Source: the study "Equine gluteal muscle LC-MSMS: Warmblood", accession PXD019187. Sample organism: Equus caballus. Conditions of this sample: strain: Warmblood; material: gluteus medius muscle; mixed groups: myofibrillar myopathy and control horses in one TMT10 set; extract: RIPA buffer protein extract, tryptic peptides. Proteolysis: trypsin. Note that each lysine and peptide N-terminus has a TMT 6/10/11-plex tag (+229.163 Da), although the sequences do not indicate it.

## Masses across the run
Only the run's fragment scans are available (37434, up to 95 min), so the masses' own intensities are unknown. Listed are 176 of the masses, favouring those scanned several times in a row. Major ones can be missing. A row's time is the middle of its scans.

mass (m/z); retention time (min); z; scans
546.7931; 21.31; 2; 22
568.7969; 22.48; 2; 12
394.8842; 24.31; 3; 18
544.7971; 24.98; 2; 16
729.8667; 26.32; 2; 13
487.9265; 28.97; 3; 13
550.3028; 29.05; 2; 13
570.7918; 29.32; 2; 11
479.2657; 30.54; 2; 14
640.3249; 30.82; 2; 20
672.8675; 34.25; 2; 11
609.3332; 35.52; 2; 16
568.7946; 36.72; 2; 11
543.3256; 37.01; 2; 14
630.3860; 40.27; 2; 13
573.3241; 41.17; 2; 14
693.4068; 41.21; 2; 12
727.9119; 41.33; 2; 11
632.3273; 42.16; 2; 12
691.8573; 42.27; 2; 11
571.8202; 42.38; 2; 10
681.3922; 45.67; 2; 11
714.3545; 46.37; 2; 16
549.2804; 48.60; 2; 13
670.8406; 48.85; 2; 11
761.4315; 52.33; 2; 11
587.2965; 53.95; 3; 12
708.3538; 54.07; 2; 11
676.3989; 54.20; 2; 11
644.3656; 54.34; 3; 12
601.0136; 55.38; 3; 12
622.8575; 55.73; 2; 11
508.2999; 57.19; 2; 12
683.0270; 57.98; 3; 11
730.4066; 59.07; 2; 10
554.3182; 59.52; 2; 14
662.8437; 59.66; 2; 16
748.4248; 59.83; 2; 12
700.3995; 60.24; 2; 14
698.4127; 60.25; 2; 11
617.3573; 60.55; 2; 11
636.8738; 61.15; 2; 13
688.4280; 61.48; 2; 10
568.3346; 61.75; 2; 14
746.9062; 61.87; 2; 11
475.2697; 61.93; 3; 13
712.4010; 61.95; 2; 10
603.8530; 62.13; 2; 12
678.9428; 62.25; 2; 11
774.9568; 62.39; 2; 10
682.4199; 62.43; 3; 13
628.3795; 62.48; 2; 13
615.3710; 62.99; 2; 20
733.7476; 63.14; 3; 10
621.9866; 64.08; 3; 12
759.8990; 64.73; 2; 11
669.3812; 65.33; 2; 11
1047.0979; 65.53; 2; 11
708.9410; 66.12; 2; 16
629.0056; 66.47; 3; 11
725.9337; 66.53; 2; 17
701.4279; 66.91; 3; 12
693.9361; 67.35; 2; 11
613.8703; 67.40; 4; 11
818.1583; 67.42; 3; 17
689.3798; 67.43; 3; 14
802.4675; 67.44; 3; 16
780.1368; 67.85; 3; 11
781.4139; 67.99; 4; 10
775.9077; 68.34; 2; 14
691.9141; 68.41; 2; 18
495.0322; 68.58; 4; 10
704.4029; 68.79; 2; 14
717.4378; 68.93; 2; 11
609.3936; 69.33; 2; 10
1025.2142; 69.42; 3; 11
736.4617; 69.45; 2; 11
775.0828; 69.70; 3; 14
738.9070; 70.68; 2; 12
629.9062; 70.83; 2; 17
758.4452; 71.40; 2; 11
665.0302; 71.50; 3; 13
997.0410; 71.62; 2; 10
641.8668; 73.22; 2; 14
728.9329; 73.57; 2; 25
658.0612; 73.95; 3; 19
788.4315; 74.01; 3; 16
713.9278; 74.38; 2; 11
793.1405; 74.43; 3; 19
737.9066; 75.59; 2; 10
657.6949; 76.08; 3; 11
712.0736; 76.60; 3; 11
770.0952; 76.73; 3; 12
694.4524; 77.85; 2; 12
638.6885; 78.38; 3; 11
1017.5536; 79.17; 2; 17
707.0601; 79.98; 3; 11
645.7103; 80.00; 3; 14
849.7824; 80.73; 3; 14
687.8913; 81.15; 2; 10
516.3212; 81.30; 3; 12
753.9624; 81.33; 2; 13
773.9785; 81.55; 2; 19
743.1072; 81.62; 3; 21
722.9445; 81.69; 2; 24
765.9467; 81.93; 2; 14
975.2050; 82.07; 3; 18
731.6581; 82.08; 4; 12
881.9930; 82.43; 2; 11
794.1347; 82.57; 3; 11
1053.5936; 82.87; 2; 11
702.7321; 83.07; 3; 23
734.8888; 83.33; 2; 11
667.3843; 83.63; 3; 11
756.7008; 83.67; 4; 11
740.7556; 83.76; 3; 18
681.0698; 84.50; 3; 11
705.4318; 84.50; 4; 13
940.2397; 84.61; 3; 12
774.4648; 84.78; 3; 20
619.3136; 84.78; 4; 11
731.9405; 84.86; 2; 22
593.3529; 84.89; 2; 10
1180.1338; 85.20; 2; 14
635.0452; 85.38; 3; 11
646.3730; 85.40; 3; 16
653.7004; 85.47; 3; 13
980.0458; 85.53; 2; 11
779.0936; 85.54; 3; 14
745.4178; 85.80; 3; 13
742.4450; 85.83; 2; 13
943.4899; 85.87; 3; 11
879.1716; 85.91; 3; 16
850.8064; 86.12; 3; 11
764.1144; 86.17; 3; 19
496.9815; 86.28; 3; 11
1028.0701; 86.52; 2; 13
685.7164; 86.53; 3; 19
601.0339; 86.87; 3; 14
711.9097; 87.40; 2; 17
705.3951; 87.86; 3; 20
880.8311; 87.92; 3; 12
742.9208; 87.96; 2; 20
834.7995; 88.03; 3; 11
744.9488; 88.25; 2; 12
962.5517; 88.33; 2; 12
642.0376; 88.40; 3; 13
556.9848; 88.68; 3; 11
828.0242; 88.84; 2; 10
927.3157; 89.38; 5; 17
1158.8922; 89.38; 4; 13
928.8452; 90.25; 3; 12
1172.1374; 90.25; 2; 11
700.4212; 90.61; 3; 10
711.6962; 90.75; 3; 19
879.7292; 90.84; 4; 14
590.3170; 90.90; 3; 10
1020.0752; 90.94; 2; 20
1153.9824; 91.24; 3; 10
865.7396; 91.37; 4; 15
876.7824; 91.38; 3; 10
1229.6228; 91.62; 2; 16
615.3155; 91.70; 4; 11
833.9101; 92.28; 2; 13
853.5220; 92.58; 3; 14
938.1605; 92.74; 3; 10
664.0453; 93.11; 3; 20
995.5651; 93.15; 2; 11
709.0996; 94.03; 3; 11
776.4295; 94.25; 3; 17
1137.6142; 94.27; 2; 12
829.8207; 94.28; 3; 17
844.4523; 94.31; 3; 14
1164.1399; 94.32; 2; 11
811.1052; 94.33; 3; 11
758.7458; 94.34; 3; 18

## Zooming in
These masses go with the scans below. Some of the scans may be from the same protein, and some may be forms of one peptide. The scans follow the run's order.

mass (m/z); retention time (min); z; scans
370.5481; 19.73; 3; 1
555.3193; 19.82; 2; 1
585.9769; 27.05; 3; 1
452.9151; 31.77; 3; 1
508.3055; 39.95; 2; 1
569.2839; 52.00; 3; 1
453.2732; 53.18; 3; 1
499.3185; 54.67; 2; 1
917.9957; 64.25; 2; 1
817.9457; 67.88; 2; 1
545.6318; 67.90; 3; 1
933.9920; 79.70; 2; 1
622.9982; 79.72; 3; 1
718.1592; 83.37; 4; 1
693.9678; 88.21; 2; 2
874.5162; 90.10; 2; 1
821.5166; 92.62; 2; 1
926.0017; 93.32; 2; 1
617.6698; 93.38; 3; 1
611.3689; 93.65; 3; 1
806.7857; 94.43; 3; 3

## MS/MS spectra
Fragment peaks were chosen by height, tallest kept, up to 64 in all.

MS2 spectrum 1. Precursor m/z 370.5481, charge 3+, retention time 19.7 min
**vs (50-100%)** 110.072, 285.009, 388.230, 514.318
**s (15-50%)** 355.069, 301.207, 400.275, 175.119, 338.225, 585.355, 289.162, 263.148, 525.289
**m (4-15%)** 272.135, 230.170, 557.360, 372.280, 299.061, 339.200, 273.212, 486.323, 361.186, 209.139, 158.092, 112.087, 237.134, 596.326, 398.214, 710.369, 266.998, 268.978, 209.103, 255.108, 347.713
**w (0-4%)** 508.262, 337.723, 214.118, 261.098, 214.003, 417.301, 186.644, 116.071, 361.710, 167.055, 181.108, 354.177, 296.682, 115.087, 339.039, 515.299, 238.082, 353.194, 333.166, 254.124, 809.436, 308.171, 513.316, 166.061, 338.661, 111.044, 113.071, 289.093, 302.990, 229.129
Peak labels: 175.119 y1, 289.162 y2, 388.230 y3, 525.289 y4, 263.148 y4^2+, 596.326 y5, 710.369 y6, 809.436 y7, 301.207 b1, 400.275 b2, 514.318 b3, 585.355 b4, 361.710 b5^2+, 158.092 y1-17, 272.135 y2-17, 508.262 y4-17, 353.194 b5-17^2+, 273.212 a1, 372.280 a2, 486.323 a3, 557.360 a4, 181.108 internal AH-28, 209.103 internal AH, 209.139 internal HV-28, 214.118 internal VN, 237.134 internal HV, 308.171 internal AHV, 110.072 immonium H, 112.087 immonium R-17, 230.170 cleaved tag
Ranked matches:
- AVNAHVNR (0.99)
From: Nipsnap homolog 3B (NIPSNAP3A, A0A9L0T788)

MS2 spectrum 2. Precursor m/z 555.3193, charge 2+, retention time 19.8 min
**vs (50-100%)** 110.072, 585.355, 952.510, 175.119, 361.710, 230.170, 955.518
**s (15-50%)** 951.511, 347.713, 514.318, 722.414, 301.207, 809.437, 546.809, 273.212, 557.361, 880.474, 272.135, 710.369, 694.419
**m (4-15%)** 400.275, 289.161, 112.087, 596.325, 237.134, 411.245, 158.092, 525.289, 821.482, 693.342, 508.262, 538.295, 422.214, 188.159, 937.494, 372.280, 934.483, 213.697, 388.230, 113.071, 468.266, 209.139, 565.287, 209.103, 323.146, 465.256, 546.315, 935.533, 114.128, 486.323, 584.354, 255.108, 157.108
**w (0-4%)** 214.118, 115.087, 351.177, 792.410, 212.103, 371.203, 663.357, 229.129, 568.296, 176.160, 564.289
The same neutral mass as scan 1, in a different charge state and at about the same time. Shared peaks include scan 1's b5^2+, y1, y2, y3, y4, y5, y6 and y7.
Peak labels: 175.119 y1, 289.161 y2, 388.230 y3, 525.289 y4, 596.325 y5, 710.369 y6, 809.437 y7, 301.207 b1, 400.275 b2, 514.318 b3, 585.355 b4, 722.414 b5, 361.710 b5^2+, 821.482 b6, 411.245 b6^2+, 935.533 b7, 468.266 b7^2+, 157.108 y1-18, 158.092 y1-17, 272.135 y2-17, 371.203 y3-17, 508.262 y4-17, 693.342 y6-17, 792.410 y7-17, 273.212 a1, 372.280 a2, 486.323 a3, 557.361 a4, 694.419 a5, 546.315 precursor-18^2+, 546.809 precursor-17^2+, 209.103 internal AH, 209.139 internal HV-28, 214.118 internal VN, 237.134 internal HV, 323.146 internal NAH, 351.177 internal HVN, 422.214 internal VNAH, 110.072 immonium H, 112.087 immonium R-17, 230.170 cleaved tag
Ranked matches:
- AVNAHVNR (0.99)
From: Nipsnap homolog 3B (NIPSNAP3A, A0A9L0T788)

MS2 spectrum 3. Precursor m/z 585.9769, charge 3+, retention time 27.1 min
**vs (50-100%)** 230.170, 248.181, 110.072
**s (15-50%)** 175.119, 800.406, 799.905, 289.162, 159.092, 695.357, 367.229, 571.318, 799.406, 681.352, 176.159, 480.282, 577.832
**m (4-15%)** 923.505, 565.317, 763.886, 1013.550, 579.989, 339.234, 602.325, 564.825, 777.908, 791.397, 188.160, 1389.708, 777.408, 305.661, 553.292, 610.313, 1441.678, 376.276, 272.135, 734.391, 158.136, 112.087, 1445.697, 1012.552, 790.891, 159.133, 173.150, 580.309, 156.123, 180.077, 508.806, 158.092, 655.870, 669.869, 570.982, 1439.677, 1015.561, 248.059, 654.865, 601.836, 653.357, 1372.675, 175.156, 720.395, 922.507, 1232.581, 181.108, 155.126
Peak labels: 175.119 y1, 289.162 y2, 602.325 y8^2+, 1389.708 y10, 695.357 y10^2+, 367.229 b1, 553.292 b3, 610.313 b4, 305.661 b4^2+, 681.352 b5, 669.869 b8^2+, 734.391 b9^2+, 158.092 y1-17, 272.135 y2-17, 1372.675 y10-17, 339.234 a1, 653.357 a5, 580.309 precursor-17^3+, 110.072 immonium H, 112.087 immonium R-17, 159.092 immonium W, 230.170 cleaved tag
Ranked matches:
- HGEGAWNKENR (0.99)
From: Phosphoglycerate mutase (BPGM, A0A3Q2H955)

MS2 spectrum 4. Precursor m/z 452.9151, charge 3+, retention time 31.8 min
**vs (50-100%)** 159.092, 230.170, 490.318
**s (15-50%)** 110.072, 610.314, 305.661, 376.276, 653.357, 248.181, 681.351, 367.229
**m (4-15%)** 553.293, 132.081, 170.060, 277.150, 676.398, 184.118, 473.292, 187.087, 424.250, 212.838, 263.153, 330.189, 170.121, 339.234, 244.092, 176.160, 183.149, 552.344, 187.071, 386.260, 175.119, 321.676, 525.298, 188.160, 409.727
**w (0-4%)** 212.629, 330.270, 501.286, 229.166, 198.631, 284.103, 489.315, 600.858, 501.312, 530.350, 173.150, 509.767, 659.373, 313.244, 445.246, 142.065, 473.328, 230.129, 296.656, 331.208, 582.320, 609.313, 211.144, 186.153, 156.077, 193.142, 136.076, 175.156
Relative to scan 3, this peptide measures about 399.19 Da lighter. Shared peaks include that scan's b1, b3, b4, b4^2+ and b5.
Peak labels: 376.276 y1, 490.318 y2, 676.398 y3, 367.229 b1, 184.118 b1^2+, 424.250 b2, 212.629 b2^2+, 553.293 b3, 277.150 b3^2+, 610.314 b4, 305.661 b4^2+, 681.351 b5, 473.292 y2-17, 659.373 y3-17, 330.189 y3-17^2+, 296.656 b4-18^2+, 339.234 a1, 525.298 a3, 582.320 a4, 653.357 a5, 187.071 internal GE, 244.092 internal GEG, 110.072 immonium H, 159.092 immonium W, 230.170 cleaved tag
Ranked matches:
- HGEGAWNK (0.99)
From: Phosphoglycerate mutase (BPGM, A0A3Q2H955)

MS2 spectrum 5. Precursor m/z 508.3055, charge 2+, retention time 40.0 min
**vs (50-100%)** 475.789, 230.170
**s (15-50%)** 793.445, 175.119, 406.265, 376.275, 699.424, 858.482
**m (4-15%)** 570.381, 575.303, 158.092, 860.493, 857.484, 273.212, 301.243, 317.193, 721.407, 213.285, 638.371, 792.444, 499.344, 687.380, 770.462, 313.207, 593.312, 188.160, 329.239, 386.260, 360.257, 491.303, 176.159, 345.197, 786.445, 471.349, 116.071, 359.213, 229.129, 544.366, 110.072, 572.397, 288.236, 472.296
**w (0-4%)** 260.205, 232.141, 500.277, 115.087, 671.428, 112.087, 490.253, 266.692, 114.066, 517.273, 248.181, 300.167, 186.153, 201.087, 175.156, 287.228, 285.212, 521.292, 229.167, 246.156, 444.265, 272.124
Peak labels: 175.119 y1, 246.156 y2, 317.193 y3, 517.273 y5, 687.380 y7, 329.239 b1, 386.260 b2, 499.344 b3, 570.381 b4, 699.424 b5, 770.462 b6, 158.092 y1-17, 229.129 y2-17, 300.167 y3-17, 301.243 a1, 471.349 a3, 671.428 a5, 272.124 internal AEA, 112.087 immonium R-17, 230.170 cleaved tag
Ranked matches:
- VGLAEAAR (0.99)
From: Cathepsin D (CTSD, A0A3Q2KW49)

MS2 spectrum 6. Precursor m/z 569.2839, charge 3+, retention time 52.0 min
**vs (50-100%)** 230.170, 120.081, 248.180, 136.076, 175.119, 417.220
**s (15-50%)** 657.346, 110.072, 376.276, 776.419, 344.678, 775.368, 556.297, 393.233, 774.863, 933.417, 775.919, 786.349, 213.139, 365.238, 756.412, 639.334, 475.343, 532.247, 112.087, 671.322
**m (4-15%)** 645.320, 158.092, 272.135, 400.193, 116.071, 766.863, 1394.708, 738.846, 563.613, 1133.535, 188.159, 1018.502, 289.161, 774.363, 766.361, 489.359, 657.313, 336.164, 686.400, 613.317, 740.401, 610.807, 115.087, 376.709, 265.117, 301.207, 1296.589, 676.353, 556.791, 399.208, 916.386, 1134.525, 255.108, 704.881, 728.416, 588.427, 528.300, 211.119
Peak labels: 175.119 y1, 289.161 y2, 417.220 y3, 532.247 y4, 344.678 y5^2+, 657.313 y10^2+, 393.233 b1, 556.297 b2, 657.346 b3, 756.412 b4, 1018.502 b6, 645.320 b8^2+, 158.092 y1-17, 272.135 y2-17, 399.208 y3-18, 400.193 y3-17, 671.322 y5-17, 336.164 y5-17^2+, 786.349 y6-17, 933.417 y7-17, 1133.535 y9-17, 1296.589 y10-17, 639.334 b3-18, 365.238 a1, 528.300 a2, 728.416 a4, 563.613 precursor-17^3+, 265.117 internal YT, 112.087 immonium R-17, 120.081 immonium F, 136.076 immonium Y, 230.170 cleaved tag, 1134.525 y9-17 isotope
Ranked matches:
- YYTVFDRDQNR (0.99)
From: Cathepsin D (CTSD, A0A3Q2KW49)

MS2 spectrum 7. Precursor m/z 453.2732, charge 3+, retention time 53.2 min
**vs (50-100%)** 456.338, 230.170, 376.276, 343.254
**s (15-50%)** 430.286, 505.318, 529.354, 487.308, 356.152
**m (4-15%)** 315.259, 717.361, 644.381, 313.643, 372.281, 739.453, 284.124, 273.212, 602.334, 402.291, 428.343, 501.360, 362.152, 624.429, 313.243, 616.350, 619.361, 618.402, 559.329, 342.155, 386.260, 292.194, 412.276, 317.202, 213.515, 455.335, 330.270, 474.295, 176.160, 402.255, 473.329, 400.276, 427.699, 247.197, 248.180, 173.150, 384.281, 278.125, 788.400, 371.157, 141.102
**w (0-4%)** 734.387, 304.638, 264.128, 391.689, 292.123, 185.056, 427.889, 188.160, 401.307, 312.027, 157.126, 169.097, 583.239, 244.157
Peak labels: 376.276 y1, 505.318 y2, 619.361 y3, 734.387 y4, 343.254 b1, 456.338 b2, 624.429 b4, 739.453 b5, 487.308 y2-18, 244.157 y2-18^2+, 602.334 y3-17, 717.361 y4-17, 788.400 y5-17, 315.259 a1, 428.343 a2, 141.102 internal PA-28, 169.097 internal PA, 284.124 internal PAD, 230.170 cleaved tag
Ranked matches:
- LLPADNEK (0.99)
From: Acetyltransferase component of pyruvate dehydrogenase complex (DLAT, A0A9L0TBB9)

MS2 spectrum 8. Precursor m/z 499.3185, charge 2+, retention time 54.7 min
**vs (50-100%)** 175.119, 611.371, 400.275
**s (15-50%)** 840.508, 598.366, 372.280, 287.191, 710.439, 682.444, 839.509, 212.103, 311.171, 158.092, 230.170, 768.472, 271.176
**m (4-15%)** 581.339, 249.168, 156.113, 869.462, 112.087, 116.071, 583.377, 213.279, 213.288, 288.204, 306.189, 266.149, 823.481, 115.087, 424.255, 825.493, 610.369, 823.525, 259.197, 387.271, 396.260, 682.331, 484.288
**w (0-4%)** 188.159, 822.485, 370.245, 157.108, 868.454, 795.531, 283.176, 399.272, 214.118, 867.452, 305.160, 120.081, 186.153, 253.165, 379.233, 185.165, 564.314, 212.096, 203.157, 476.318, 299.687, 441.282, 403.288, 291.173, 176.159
Peak labels: 175.119 y1, 288.204 y2, 387.271 y3, 598.366 y5, 299.687 y5^2+, 287.191 b1, 400.275 b2, 611.371 b4, 710.439 b5, 823.525 b6, 157.108 y1-18, 158.092 y1-17, 271.176 y2-17, 370.245 y3-17, 484.288 y4-17, 581.339 y5-17, 291.173 y5-17^2+, 259.197 a1, 372.280 a2, 583.377 a4, 682.444 a5, 795.531 a6, 212.103 internal PN, 214.118 internal NV, 311.171 internal PNV, 424.255 internal IPNV, 112.087 immonium R-17, 230.170 cleaved tag
Ranked matches:
- GIPNVLR (0.98)
From: Cytochrome b-c1 complex subunit 8 (UQCRQ, A0A3Q2HF92)

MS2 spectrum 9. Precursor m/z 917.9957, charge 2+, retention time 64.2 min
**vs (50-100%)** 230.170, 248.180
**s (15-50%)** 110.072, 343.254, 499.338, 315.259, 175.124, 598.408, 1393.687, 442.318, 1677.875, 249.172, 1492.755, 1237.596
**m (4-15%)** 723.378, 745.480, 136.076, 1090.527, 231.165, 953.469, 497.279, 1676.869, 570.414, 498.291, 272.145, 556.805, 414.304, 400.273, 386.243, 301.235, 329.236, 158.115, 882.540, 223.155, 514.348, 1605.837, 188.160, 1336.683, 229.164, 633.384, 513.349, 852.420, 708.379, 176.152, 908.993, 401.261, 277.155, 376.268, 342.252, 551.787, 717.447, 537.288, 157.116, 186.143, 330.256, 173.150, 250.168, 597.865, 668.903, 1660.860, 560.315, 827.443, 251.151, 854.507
Peak labels: 560.315 y5, 723.378 y6, 852.420 y7, 953.469 y8, 1090.527 y9, 1237.596 y10, 1393.687 y12, 1492.755 y13, 343.254 b1, 442.318 b2, 598.408 b4, 745.480 b5, 882.540 b6, 708.379 b11-18^2+, 315.259 a1, 570.414 a4, 908.993 precursor-18^2+, 110.072 immonium H, 136.076 immonium Y, 230.170 cleaved tag
Ranked matches:
- LVGVFHTEYGTLNR (0.99)
From: Nipsnap homolog 3B (NIPSNAP3A, A0A9L0T788)

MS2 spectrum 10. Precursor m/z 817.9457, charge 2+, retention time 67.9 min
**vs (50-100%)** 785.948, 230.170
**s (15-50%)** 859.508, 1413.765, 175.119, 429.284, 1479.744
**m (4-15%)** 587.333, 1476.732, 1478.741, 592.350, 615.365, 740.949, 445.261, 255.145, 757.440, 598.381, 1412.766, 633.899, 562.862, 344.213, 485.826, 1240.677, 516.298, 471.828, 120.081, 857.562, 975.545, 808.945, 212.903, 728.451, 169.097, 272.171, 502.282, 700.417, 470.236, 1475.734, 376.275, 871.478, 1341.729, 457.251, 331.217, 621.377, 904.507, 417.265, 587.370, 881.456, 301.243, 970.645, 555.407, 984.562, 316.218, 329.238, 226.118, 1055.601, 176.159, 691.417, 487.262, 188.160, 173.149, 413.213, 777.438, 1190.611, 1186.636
Peak labels: 175.119 y1, 272.171 y2, 331.217 b1, 445.261 b2, 516.298 b3, 587.333 b4, 700.417 b5, 757.440 b6, 904.507 b7, 975.545 b8, 255.145 y2-17, 871.478 y8-64, 984.562 y9-64, 1055.601 y10-64, 1240.677 y12-64, 1186.636 b10-64, 417.265 a2, 785.948 precursor-64^2+, 808.945 precursor-18^2+, 120.081 immonium F, 230.170 cleaved tag
Ranked matches:
- TNAALGFAQM[Oxidation]LPR (0.99)
From: SPG7 matrix AAA peptidase subunit, paraplegin (SPG7, A0A5F5PJ14)
Another precursor seems to contribute: KGVNLPGAAVDLPAVSEK, 3+, precursor 818.16. Ions: 376.275 y1, 592.350 y3, 691.417 y4, 857.562 b4, 859.508 y6, 970.645 b5

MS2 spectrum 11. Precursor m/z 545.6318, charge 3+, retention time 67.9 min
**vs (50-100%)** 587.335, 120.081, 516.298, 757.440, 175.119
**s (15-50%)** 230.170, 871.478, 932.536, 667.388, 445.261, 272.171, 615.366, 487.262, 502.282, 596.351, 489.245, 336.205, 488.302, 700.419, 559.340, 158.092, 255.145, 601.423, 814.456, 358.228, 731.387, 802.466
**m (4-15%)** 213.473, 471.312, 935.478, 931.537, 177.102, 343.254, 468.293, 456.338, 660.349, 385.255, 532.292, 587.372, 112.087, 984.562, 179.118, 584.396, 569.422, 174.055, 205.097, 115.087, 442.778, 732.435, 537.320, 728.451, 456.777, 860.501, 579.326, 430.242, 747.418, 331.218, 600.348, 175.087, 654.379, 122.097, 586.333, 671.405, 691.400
The same neutral mass as scan 10, at another charge and at about the same time. Recurring here: scan 10's b1, b2, b3, b4, b5, b6, y1 and y2.
Peak labels: 175.119 y1, 272.171 y2, 385.255 y3, 532.292 y4, 660.349 y5, 731.387 y6, 935.478 y8, 331.218 b1, 445.261 b2, 516.298 b3, 587.335 b4, 700.419 b5, 757.440 b6, 158.092 y1-17, 255.145 y2-17, 468.293 y4-64, 596.351 y5-64, 667.388 y6-64, 814.456 y7-64, 871.478 y8-64, 984.562 y9-64, 488.302 a3, 559.340 a4, 177.102 internal GF-28, 205.097 internal GF, 112.087 immonium R-17, 120.081 immonium F, 230.170 cleaved tag
Ranked matches:
- TNAALGFAQM[Oxidation]LPR (0.99)
From: SPG7 matrix AAA peptidase subunit, paraplegin (SPG7, A0A5F5PJ14)

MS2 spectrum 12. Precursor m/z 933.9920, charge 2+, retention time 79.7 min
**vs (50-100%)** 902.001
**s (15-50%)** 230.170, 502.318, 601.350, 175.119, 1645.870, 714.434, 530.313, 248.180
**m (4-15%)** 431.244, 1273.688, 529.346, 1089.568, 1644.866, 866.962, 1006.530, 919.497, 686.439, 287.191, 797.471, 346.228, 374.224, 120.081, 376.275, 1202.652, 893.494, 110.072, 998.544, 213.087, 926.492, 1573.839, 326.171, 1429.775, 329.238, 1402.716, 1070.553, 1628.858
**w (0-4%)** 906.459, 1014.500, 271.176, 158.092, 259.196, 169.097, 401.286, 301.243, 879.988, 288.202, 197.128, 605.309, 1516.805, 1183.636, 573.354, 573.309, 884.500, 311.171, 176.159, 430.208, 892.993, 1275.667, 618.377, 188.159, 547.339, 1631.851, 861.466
Peak labels: 175.119 y1, 288.202 y2, 401.286 y3, 529.346 y4, 919.497 y7, 1006.530 y8, 287.191 b1, 374.224 b2, 431.244 b3, 530.313 b4, 601.350 b5, 714.434 b6, 861.466 b7, 158.092 y1-17, 271.176 y2-17, 1089.568 y9-64, 1202.652 y10-64, 1273.688 y11-64, 1429.775 y13-64, 1516.805 y14-64, 797.471 b7-64, 884.500 b8-64, 998.544 b9-64, 1402.716 b12-64, 259.196 a1, 346.228 a2, 502.318 a4, 573.354 a5, 686.439 a6, 902.001 precursor-64^2+, 120.081 immonium F, 230.170 cleaved tag
Ranked matches:
- GSGVALM[Oxidation]SNFEQLLR (0.99)
From: Trimeric intracellular cation channel type A (TMEM38A, F6RXY9)

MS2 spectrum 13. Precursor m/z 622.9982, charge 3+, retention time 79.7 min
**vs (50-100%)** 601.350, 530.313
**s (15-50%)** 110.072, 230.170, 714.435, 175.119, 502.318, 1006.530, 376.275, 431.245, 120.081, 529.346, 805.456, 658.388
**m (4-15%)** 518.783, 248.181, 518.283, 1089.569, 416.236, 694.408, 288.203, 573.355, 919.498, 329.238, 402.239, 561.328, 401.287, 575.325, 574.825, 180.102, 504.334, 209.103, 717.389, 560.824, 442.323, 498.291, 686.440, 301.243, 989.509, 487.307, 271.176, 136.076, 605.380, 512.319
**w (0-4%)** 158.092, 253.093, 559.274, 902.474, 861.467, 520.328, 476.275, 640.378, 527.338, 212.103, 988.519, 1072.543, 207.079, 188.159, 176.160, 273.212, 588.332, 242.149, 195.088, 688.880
Same neutral mass as scan 12, in a different charge state and at about the same time. Shared peaks include that scan's b6, b7, y1, y2, y3, y4, y7 and y8.
Peak labels: 175.119 y1, 288.203 y2, 401.287 y3, 529.346 y4, 658.388 y5, 805.456 y6, 919.498 y7, 1006.530 y8, 431.245 b3, 530.313 b4, 601.350 b5, 714.435 b6, 861.467 b7, 158.092 y1-17, 271.176 y2-17, 640.378 y5-18, 902.474 y7-17, 988.519 y8-18, 989.509 y8-17, 1089.569 y9-64, 502.318 a4, 573.355 a5, 686.440 a6, 242.149 internal QL, 120.081 immonium F, 230.170 cleaved tag
Ranked matches:
- GSGVALM[Oxidation]SNFEQLLR (0.99)
From: Trimeric intracellular cation channel type A (TMEM38A, F6RXY9)

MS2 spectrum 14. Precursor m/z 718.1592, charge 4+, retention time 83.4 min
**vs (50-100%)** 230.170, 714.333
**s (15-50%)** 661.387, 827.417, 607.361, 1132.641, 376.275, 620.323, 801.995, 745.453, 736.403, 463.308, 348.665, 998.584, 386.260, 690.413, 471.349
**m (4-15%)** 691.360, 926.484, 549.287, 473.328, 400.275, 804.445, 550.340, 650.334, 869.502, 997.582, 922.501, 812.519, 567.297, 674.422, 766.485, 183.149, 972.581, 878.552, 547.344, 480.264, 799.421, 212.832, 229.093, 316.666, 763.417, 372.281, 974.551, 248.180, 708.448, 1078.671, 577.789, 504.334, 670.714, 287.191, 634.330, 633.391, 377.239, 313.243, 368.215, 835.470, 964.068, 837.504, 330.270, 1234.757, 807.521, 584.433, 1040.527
Peak labels: 376.275 y1, 463.308 y2, 550.340 y3, 607.361 y4, 736.403 y5, 835.470 y6, 922.501 y7, 1132.641 y9, 745.453 y10^2+, 801.995 y11^2+, 972.581 y14^2+, 480.264 b2, 567.297 b3, 714.333 b4, 827.417 b5, 926.484 b6, 1040.527 b7, 869.502 b11^2+, 964.068 y14-17^2+, 549.287 b3-18, 650.334 b4-64, 763.417 b5-64, 799.421 a5, 229.093 internal NN, 471.349 internal LK, 584.433 internal LLK, 230.170 cleaved tag
Ranked matches:
- SYSM[Oxidation]IVNNLLKPISVEGSSK (0.99)
From: Calcyclin-binding protein (CACYBP, F6SKX4)

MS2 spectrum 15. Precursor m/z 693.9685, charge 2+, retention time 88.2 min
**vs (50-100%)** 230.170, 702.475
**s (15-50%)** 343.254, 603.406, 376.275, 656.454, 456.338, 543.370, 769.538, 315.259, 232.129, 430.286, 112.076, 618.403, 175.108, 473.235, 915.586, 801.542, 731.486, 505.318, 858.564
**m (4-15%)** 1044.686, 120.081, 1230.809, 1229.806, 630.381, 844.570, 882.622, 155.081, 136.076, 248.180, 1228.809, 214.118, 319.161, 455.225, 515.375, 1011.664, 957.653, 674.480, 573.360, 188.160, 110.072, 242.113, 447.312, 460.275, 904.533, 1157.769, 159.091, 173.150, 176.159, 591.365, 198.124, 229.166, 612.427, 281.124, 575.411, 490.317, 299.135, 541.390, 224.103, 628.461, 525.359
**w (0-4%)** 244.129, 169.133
Peak labels: 376.275 y1, 505.318 y2, 618.403 y3, 731.486 y4, 844.570 y5, 957.653 y6, 1044.686 y7, 343.254 b1, 430.286 b2, 543.370 b3, 656.454 b4, 769.538 b5, 882.622 b6, 1011.664 b7, 525.359 b3-18, 315.259 a1, 515.375 a3, 628.461 a4, 230.170 cleaved tag
Ranked matches:
- LSLLLLEK (0.99)
From: Triokinase/FMN cyclase (TKFC, A0A9L0T180)

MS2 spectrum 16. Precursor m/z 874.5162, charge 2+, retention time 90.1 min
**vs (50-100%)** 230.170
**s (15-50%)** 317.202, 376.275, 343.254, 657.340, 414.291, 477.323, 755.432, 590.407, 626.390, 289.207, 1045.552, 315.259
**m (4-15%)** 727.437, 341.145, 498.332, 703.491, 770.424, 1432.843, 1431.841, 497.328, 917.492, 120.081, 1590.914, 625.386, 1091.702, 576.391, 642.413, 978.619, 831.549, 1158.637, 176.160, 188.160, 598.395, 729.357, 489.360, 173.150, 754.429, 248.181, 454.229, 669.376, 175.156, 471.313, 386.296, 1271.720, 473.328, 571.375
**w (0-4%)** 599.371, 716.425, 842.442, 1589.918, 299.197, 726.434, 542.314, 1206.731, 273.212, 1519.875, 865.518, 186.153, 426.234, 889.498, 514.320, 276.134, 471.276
Peak labels: 376.275 y1, 477.323 y2, 590.407 y3, 703.491 y4, 831.549 y5, 978.619 y6, 1091.702 y7, 1206.731 y8, 1431.841 y11, 716.425 y11^2+, 317.202 b1, 471.276 b3, 542.314 b4, 657.340 b5, 770.424 b6, 917.492 b7, 1045.552 b8, 1158.637 b9, 1271.720 b10, 289.207 a1, 514.320 a4, 889.498 a7, 865.518 precursor-18^2+, 276.134 internal FQ, 341.145 internal PGAD, 454.229 internal PGADL, 120.081 immonium F, 230.170 cleaved tag, 1432.843 y11 isotope
Ranked matches:
- SPGADLFQILTK (0.99)
From: Triokinase/FMN cyclase (TKFC, A0A9L0T180)

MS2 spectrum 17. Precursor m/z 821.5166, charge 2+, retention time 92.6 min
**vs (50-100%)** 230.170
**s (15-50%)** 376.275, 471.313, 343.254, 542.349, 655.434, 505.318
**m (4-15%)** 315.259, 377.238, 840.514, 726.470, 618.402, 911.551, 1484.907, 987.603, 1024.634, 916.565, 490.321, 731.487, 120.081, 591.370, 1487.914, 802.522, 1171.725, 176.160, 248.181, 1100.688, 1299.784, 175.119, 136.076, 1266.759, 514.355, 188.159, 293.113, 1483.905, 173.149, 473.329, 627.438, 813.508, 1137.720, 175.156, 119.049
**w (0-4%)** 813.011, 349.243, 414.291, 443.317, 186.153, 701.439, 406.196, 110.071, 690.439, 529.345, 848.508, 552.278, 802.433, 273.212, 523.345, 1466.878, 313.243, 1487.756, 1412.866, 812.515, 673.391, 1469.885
Peak labels: 376.275 y1, 505.318 y2, 618.402 y3, 731.487 y4, 802.522 y5, 916.565 y6, 987.603 y7, 1100.688 y8, 1171.725 y9, 1299.784 y10, 343.254 b1, 471.313 b2, 542.349 b3, 655.434 b4, 726.470 b5, 840.514 b6, 911.551 b7, 1024.634 b8, 1137.720 b9, 1266.759 b10, 315.259 a1, 443.317 a2, 514.355 a3, 627.438 a4, 812.515 precursor-18^2+, 813.011 precursor-17^2+, 230.170 cleaved tag, 813.508 precursor-17^2+ isotope
Ranked matches:
- LQALANALLEK (0.99)
From: SPG7 matrix AAA peptidase subunit, paraplegin (SPG7, A0A5F5PJ14)

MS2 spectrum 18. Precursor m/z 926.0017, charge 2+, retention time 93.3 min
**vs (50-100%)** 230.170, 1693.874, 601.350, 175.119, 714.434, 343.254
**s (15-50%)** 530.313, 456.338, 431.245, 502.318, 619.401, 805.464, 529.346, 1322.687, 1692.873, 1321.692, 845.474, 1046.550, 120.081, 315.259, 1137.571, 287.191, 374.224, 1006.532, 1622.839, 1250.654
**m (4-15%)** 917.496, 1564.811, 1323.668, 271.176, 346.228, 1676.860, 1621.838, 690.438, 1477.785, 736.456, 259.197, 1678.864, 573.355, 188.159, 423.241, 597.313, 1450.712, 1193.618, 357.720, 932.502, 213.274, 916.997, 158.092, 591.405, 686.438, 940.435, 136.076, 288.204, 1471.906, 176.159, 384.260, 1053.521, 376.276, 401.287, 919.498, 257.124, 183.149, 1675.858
Against scan 12, the neutral mass is about 15.98 Da lighter. Shared peaks include that scan's b5, b6, y1, y2, y3, y4, y7 and y8. Moved by the same mass: that scan's b7 to 845.474.
Peak labels: 175.119 y1, 288.204 y2, 401.287 y3, 529.346 y4, 919.498 y7, 1006.532 y8, 1137.571 y9, 1250.654 y10, 1321.692 y11, 1477.785 y13, 1564.811 y14, 287.191 b1, 374.224 b2, 431.245 b3, 530.313 b4, 601.350 b5, 714.434 b6, 845.474 b7, 932.502 b8, 1046.550 b9, 1193.618 b10, 1450.712 b12, 158.092 y1-17, 271.176 y2-17, 384.260 y3-17, 259.197 a1, 346.228 a2, 502.318 a4, 573.355 a5, 686.438 a6, 916.997 precursor-18^2+, 917.496 precursor-17^2+, 120.081 immonium F, 230.170 cleaved tag, 1322.687 y11 isotope, 1323.668 y11 2nd isotope
Ranked matches:
- GSGVALMSNFEQLLR (0.99)
From: Trimeric intracellular cation channel type A (TMEM38A, F6RXY9)

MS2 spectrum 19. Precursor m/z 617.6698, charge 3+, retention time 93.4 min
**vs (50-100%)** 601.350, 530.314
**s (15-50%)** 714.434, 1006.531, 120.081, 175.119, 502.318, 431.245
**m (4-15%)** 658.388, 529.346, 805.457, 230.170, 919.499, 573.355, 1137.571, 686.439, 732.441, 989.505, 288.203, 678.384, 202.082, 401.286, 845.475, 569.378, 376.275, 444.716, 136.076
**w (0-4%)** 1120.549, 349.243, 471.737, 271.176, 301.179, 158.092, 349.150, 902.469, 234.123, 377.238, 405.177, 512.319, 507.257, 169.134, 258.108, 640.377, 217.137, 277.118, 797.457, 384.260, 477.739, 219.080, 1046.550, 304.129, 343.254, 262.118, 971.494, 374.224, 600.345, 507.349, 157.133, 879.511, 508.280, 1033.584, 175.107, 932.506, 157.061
The same neutral mass as scan 18, at another charge and at about the same time. Shared peaks include that scan's b9, y1, y2, y3, y4, y7, y8 and y9.
Peak labels: 175.119 y1, 288.203 y2, 401.286 y3, 529.346 y4, 658.388 y5, 805.457 y6, 919.499 y7, 1006.531 y8, 1137.571 y9, 374.224 b2, 431.245 b3, 530.314 b4, 601.350 b5, 714.434 b6, 845.475 b7, 932.506 b8, 1046.550 b9, 158.092 y1-17, 271.176 y2-17, 384.260 y3-17, 640.377 y5-18, 902.469 y7-17, 989.505 y8-17, 1120.549 y9-17, 502.318 a4, 573.355 a5, 686.439 a6, 202.082 internal SN, 219.080 internal MS, 234.123 internal NF-28, 258.108 internal EQ, 262.118 internal NF, 277.118 internal FE, 349.150 internal SNF, 405.177 internal FEQ, 120.081 immonium F, 230.170 cleaved tag
Ranked matches:
- GSGVALMSNFEQLLR (0.99)
From: Trimeric intracellular cation channel type A (TMEM38A, F6RXY9)

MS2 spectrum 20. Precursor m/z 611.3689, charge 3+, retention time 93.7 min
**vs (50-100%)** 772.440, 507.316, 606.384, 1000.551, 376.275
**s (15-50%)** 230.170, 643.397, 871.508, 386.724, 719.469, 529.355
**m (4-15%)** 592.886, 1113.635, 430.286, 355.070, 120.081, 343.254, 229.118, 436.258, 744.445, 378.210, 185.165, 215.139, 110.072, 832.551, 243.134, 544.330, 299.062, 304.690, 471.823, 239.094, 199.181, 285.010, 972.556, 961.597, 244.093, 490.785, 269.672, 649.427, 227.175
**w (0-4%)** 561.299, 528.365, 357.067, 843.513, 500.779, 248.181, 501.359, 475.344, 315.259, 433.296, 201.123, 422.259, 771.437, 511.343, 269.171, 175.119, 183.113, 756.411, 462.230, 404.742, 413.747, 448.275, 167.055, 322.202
Peak labels: 376.275 y1, 507.316 y2, 606.384 y3, 719.469 y4, 832.551 y5, 961.597 y6, 343.254 b1, 430.286 b2, 529.355 b3, 643.397 b4, 772.440 b5, 871.508 b6, 1000.551 b7, 1113.635 b8, 511.343 b3-18, 315.259 a1, 501.359 a3, 744.445 a5, 843.513 a6, 972.556 a7, 199.181 internal LL-28, 201.123 internal EV-28, 215.139 internal EL-28, 227.175 internal LL, 229.118 internal EV, 243.134 internal EL, 244.093 internal NE, 230.170 cleaved tag
Ranked matches:
- ISVNEVELLVMK (0.99)
From: 26S proteasome non-ATPase regulatory subunit 13 (PSMD13, A0A5F5PPJ1)

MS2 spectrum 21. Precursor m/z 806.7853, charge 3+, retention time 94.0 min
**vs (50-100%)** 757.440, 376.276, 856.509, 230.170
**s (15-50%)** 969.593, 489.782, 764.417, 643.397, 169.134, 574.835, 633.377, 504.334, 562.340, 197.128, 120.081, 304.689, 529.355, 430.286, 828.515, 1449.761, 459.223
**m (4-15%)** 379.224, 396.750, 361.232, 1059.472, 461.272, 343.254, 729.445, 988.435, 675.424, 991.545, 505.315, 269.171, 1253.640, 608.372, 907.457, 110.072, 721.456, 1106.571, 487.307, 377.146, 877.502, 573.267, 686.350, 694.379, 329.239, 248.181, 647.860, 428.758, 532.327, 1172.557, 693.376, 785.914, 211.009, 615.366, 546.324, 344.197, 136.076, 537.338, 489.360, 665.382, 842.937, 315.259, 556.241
Peak labels: 376.276 y1, 504.334 y2, 633.377 y3, 764.417 y4, 877.502 y5, 991.545 y6, 1106.571 y7, 1253.640 y8, 1449.761 y10, 343.254 b1, 430.286 b2, 529.355 b3, 643.397 b4, 757.440 b5, 856.509 b6, 969.593 b7, 487.307 y2-17, 615.366 y3-18, 315.259 a1, 729.445 a5, 828.515 a6, 169.134 internal PV-28, 197.128 internal PV, 344.197 internal PVF, 377.146 internal FDN, 459.223 internal PVFD, 573.267 internal PVFDN, 686.350 internal PVFDNL, 120.081 immonium F, 230.170 cleaved tag
Ranked matches:
- ISVNNVLPVFDNLMEQK (0.99)
From: Cathepsin D (CTSD, A0A3Q2KW49)

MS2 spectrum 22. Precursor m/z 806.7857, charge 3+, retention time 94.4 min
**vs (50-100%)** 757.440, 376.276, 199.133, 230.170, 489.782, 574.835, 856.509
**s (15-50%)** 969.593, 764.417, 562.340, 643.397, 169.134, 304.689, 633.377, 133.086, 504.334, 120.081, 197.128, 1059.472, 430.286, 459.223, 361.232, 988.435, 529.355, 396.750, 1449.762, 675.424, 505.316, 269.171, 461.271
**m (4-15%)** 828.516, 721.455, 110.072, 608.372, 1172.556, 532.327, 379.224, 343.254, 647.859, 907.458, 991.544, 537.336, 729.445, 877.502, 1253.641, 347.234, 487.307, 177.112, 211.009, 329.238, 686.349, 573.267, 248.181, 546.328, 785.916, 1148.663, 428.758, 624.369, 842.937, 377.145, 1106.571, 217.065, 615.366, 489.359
Same precursor as scan 21 and at about the same time. The peaks in common include scan 21's y2, y3, y4, y5, y6, y7, y8 and y10.
Peak labels: 376.276 y1, 504.334 y2, 633.377 y3, 764.417 y4, 877.502 y5, 991.544 y6, 1106.571 y7, 1253.641 y8, 1449.762 y10, 343.254 b1, 430.286 b2, 529.355 b3, 643.397 b4, 757.440 b5, 856.509 b6, 969.593 b7, 487.307 y2-17, 615.366 y3-18, 729.445 a5, 828.516 a6, 169.134 internal PV-28, 197.128 internal PV, 377.145 internal FDN, 459.223 internal PVFD, 573.267 internal PVFDN, 686.349 internal PVFDNL, 120.081 immonium F, 230.170 cleaved tag
Ranked matches:
- ISVNNVLPVFDNLMEQK (0.99)
From: Cathepsin D (CTSD, A0A3Q2KW49)

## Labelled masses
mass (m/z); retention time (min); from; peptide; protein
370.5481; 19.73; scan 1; AVNAHVNR; NIPSNAP3A
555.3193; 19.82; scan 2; AVNAHVNR; NIPSNAP3A
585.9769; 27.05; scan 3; HGEGAWNKENR; BPGM
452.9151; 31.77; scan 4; HGEGAWNK; BPGM
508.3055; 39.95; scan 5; VGLAEAAR; CTSD
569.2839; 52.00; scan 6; YYTVFDRDQNR; CTSD
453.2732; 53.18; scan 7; LLPADNEK; DLAT
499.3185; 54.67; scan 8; GIPNVLR; UQCRQ
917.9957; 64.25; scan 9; LVGVFHTEYGTLNR; NIPSNAP3A
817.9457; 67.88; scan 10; TNAALGFAQM[Oxidation]LPR; SPG7
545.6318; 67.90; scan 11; TNAALGFAQM[Oxidation]LPR; SPG7
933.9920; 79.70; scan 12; GSGVALM[Oxidation]SNFEQLLR; TMEM38A
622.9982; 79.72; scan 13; GSGVALM[Oxidation]SNFEQLLR; TMEM38A
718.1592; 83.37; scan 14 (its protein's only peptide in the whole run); SYSM[Oxidation]IVNNLLKPISVEGSSK; CACYBP (rests on one peptide)
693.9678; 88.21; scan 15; LSLLLLEK; TKFC
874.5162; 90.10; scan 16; SPGADLFQILTK; TKFC
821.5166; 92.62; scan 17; LQALANALLEK; SPG7
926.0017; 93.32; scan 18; GSGVALMSNFEQLLR; TMEM38A
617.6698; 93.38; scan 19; GSGVALMSNFEQLLR; TMEM38A
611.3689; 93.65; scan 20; ISVNEVELLVMK; PSMD13
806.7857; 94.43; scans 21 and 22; ISVNNVLPVFDNLMEQK; CTSD

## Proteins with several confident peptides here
- Scans 1, 2 and 9: 2 peptides of Nipsnap homolog 3B (NIPSNAP3A, A0A9L0T788). These scans cover residues 148-155 and 160-173 of its 227 residues.
- Scans 3 and 4: 2 peptides of Phosphoglycerate mutase (BPGM, A0A3Q2H955). These scans cover residues 11-21 of its 265 residues.
- Scans 5, 6, 21 and 22: 3 peptides of Cathepsin D (CTSD, A0A3Q2KW49). These scans cover residues 208-224 and 395-413 of its 414 residues.
- Scans 10, 11 and 17: 2 peptides of SPG7 matrix AAA peptidase subunit, paraplegin (SPG7, A0A5F5PJ14). These scans cover residues 561-573 and 686-696 of its 754 residues.
- Scans 15 and 16: 2 peptides of Triokinase/FMN cyclase (TKFC, A0A9L0T180). These scans cover residues 435-442 and 511-522 of its 673 residues.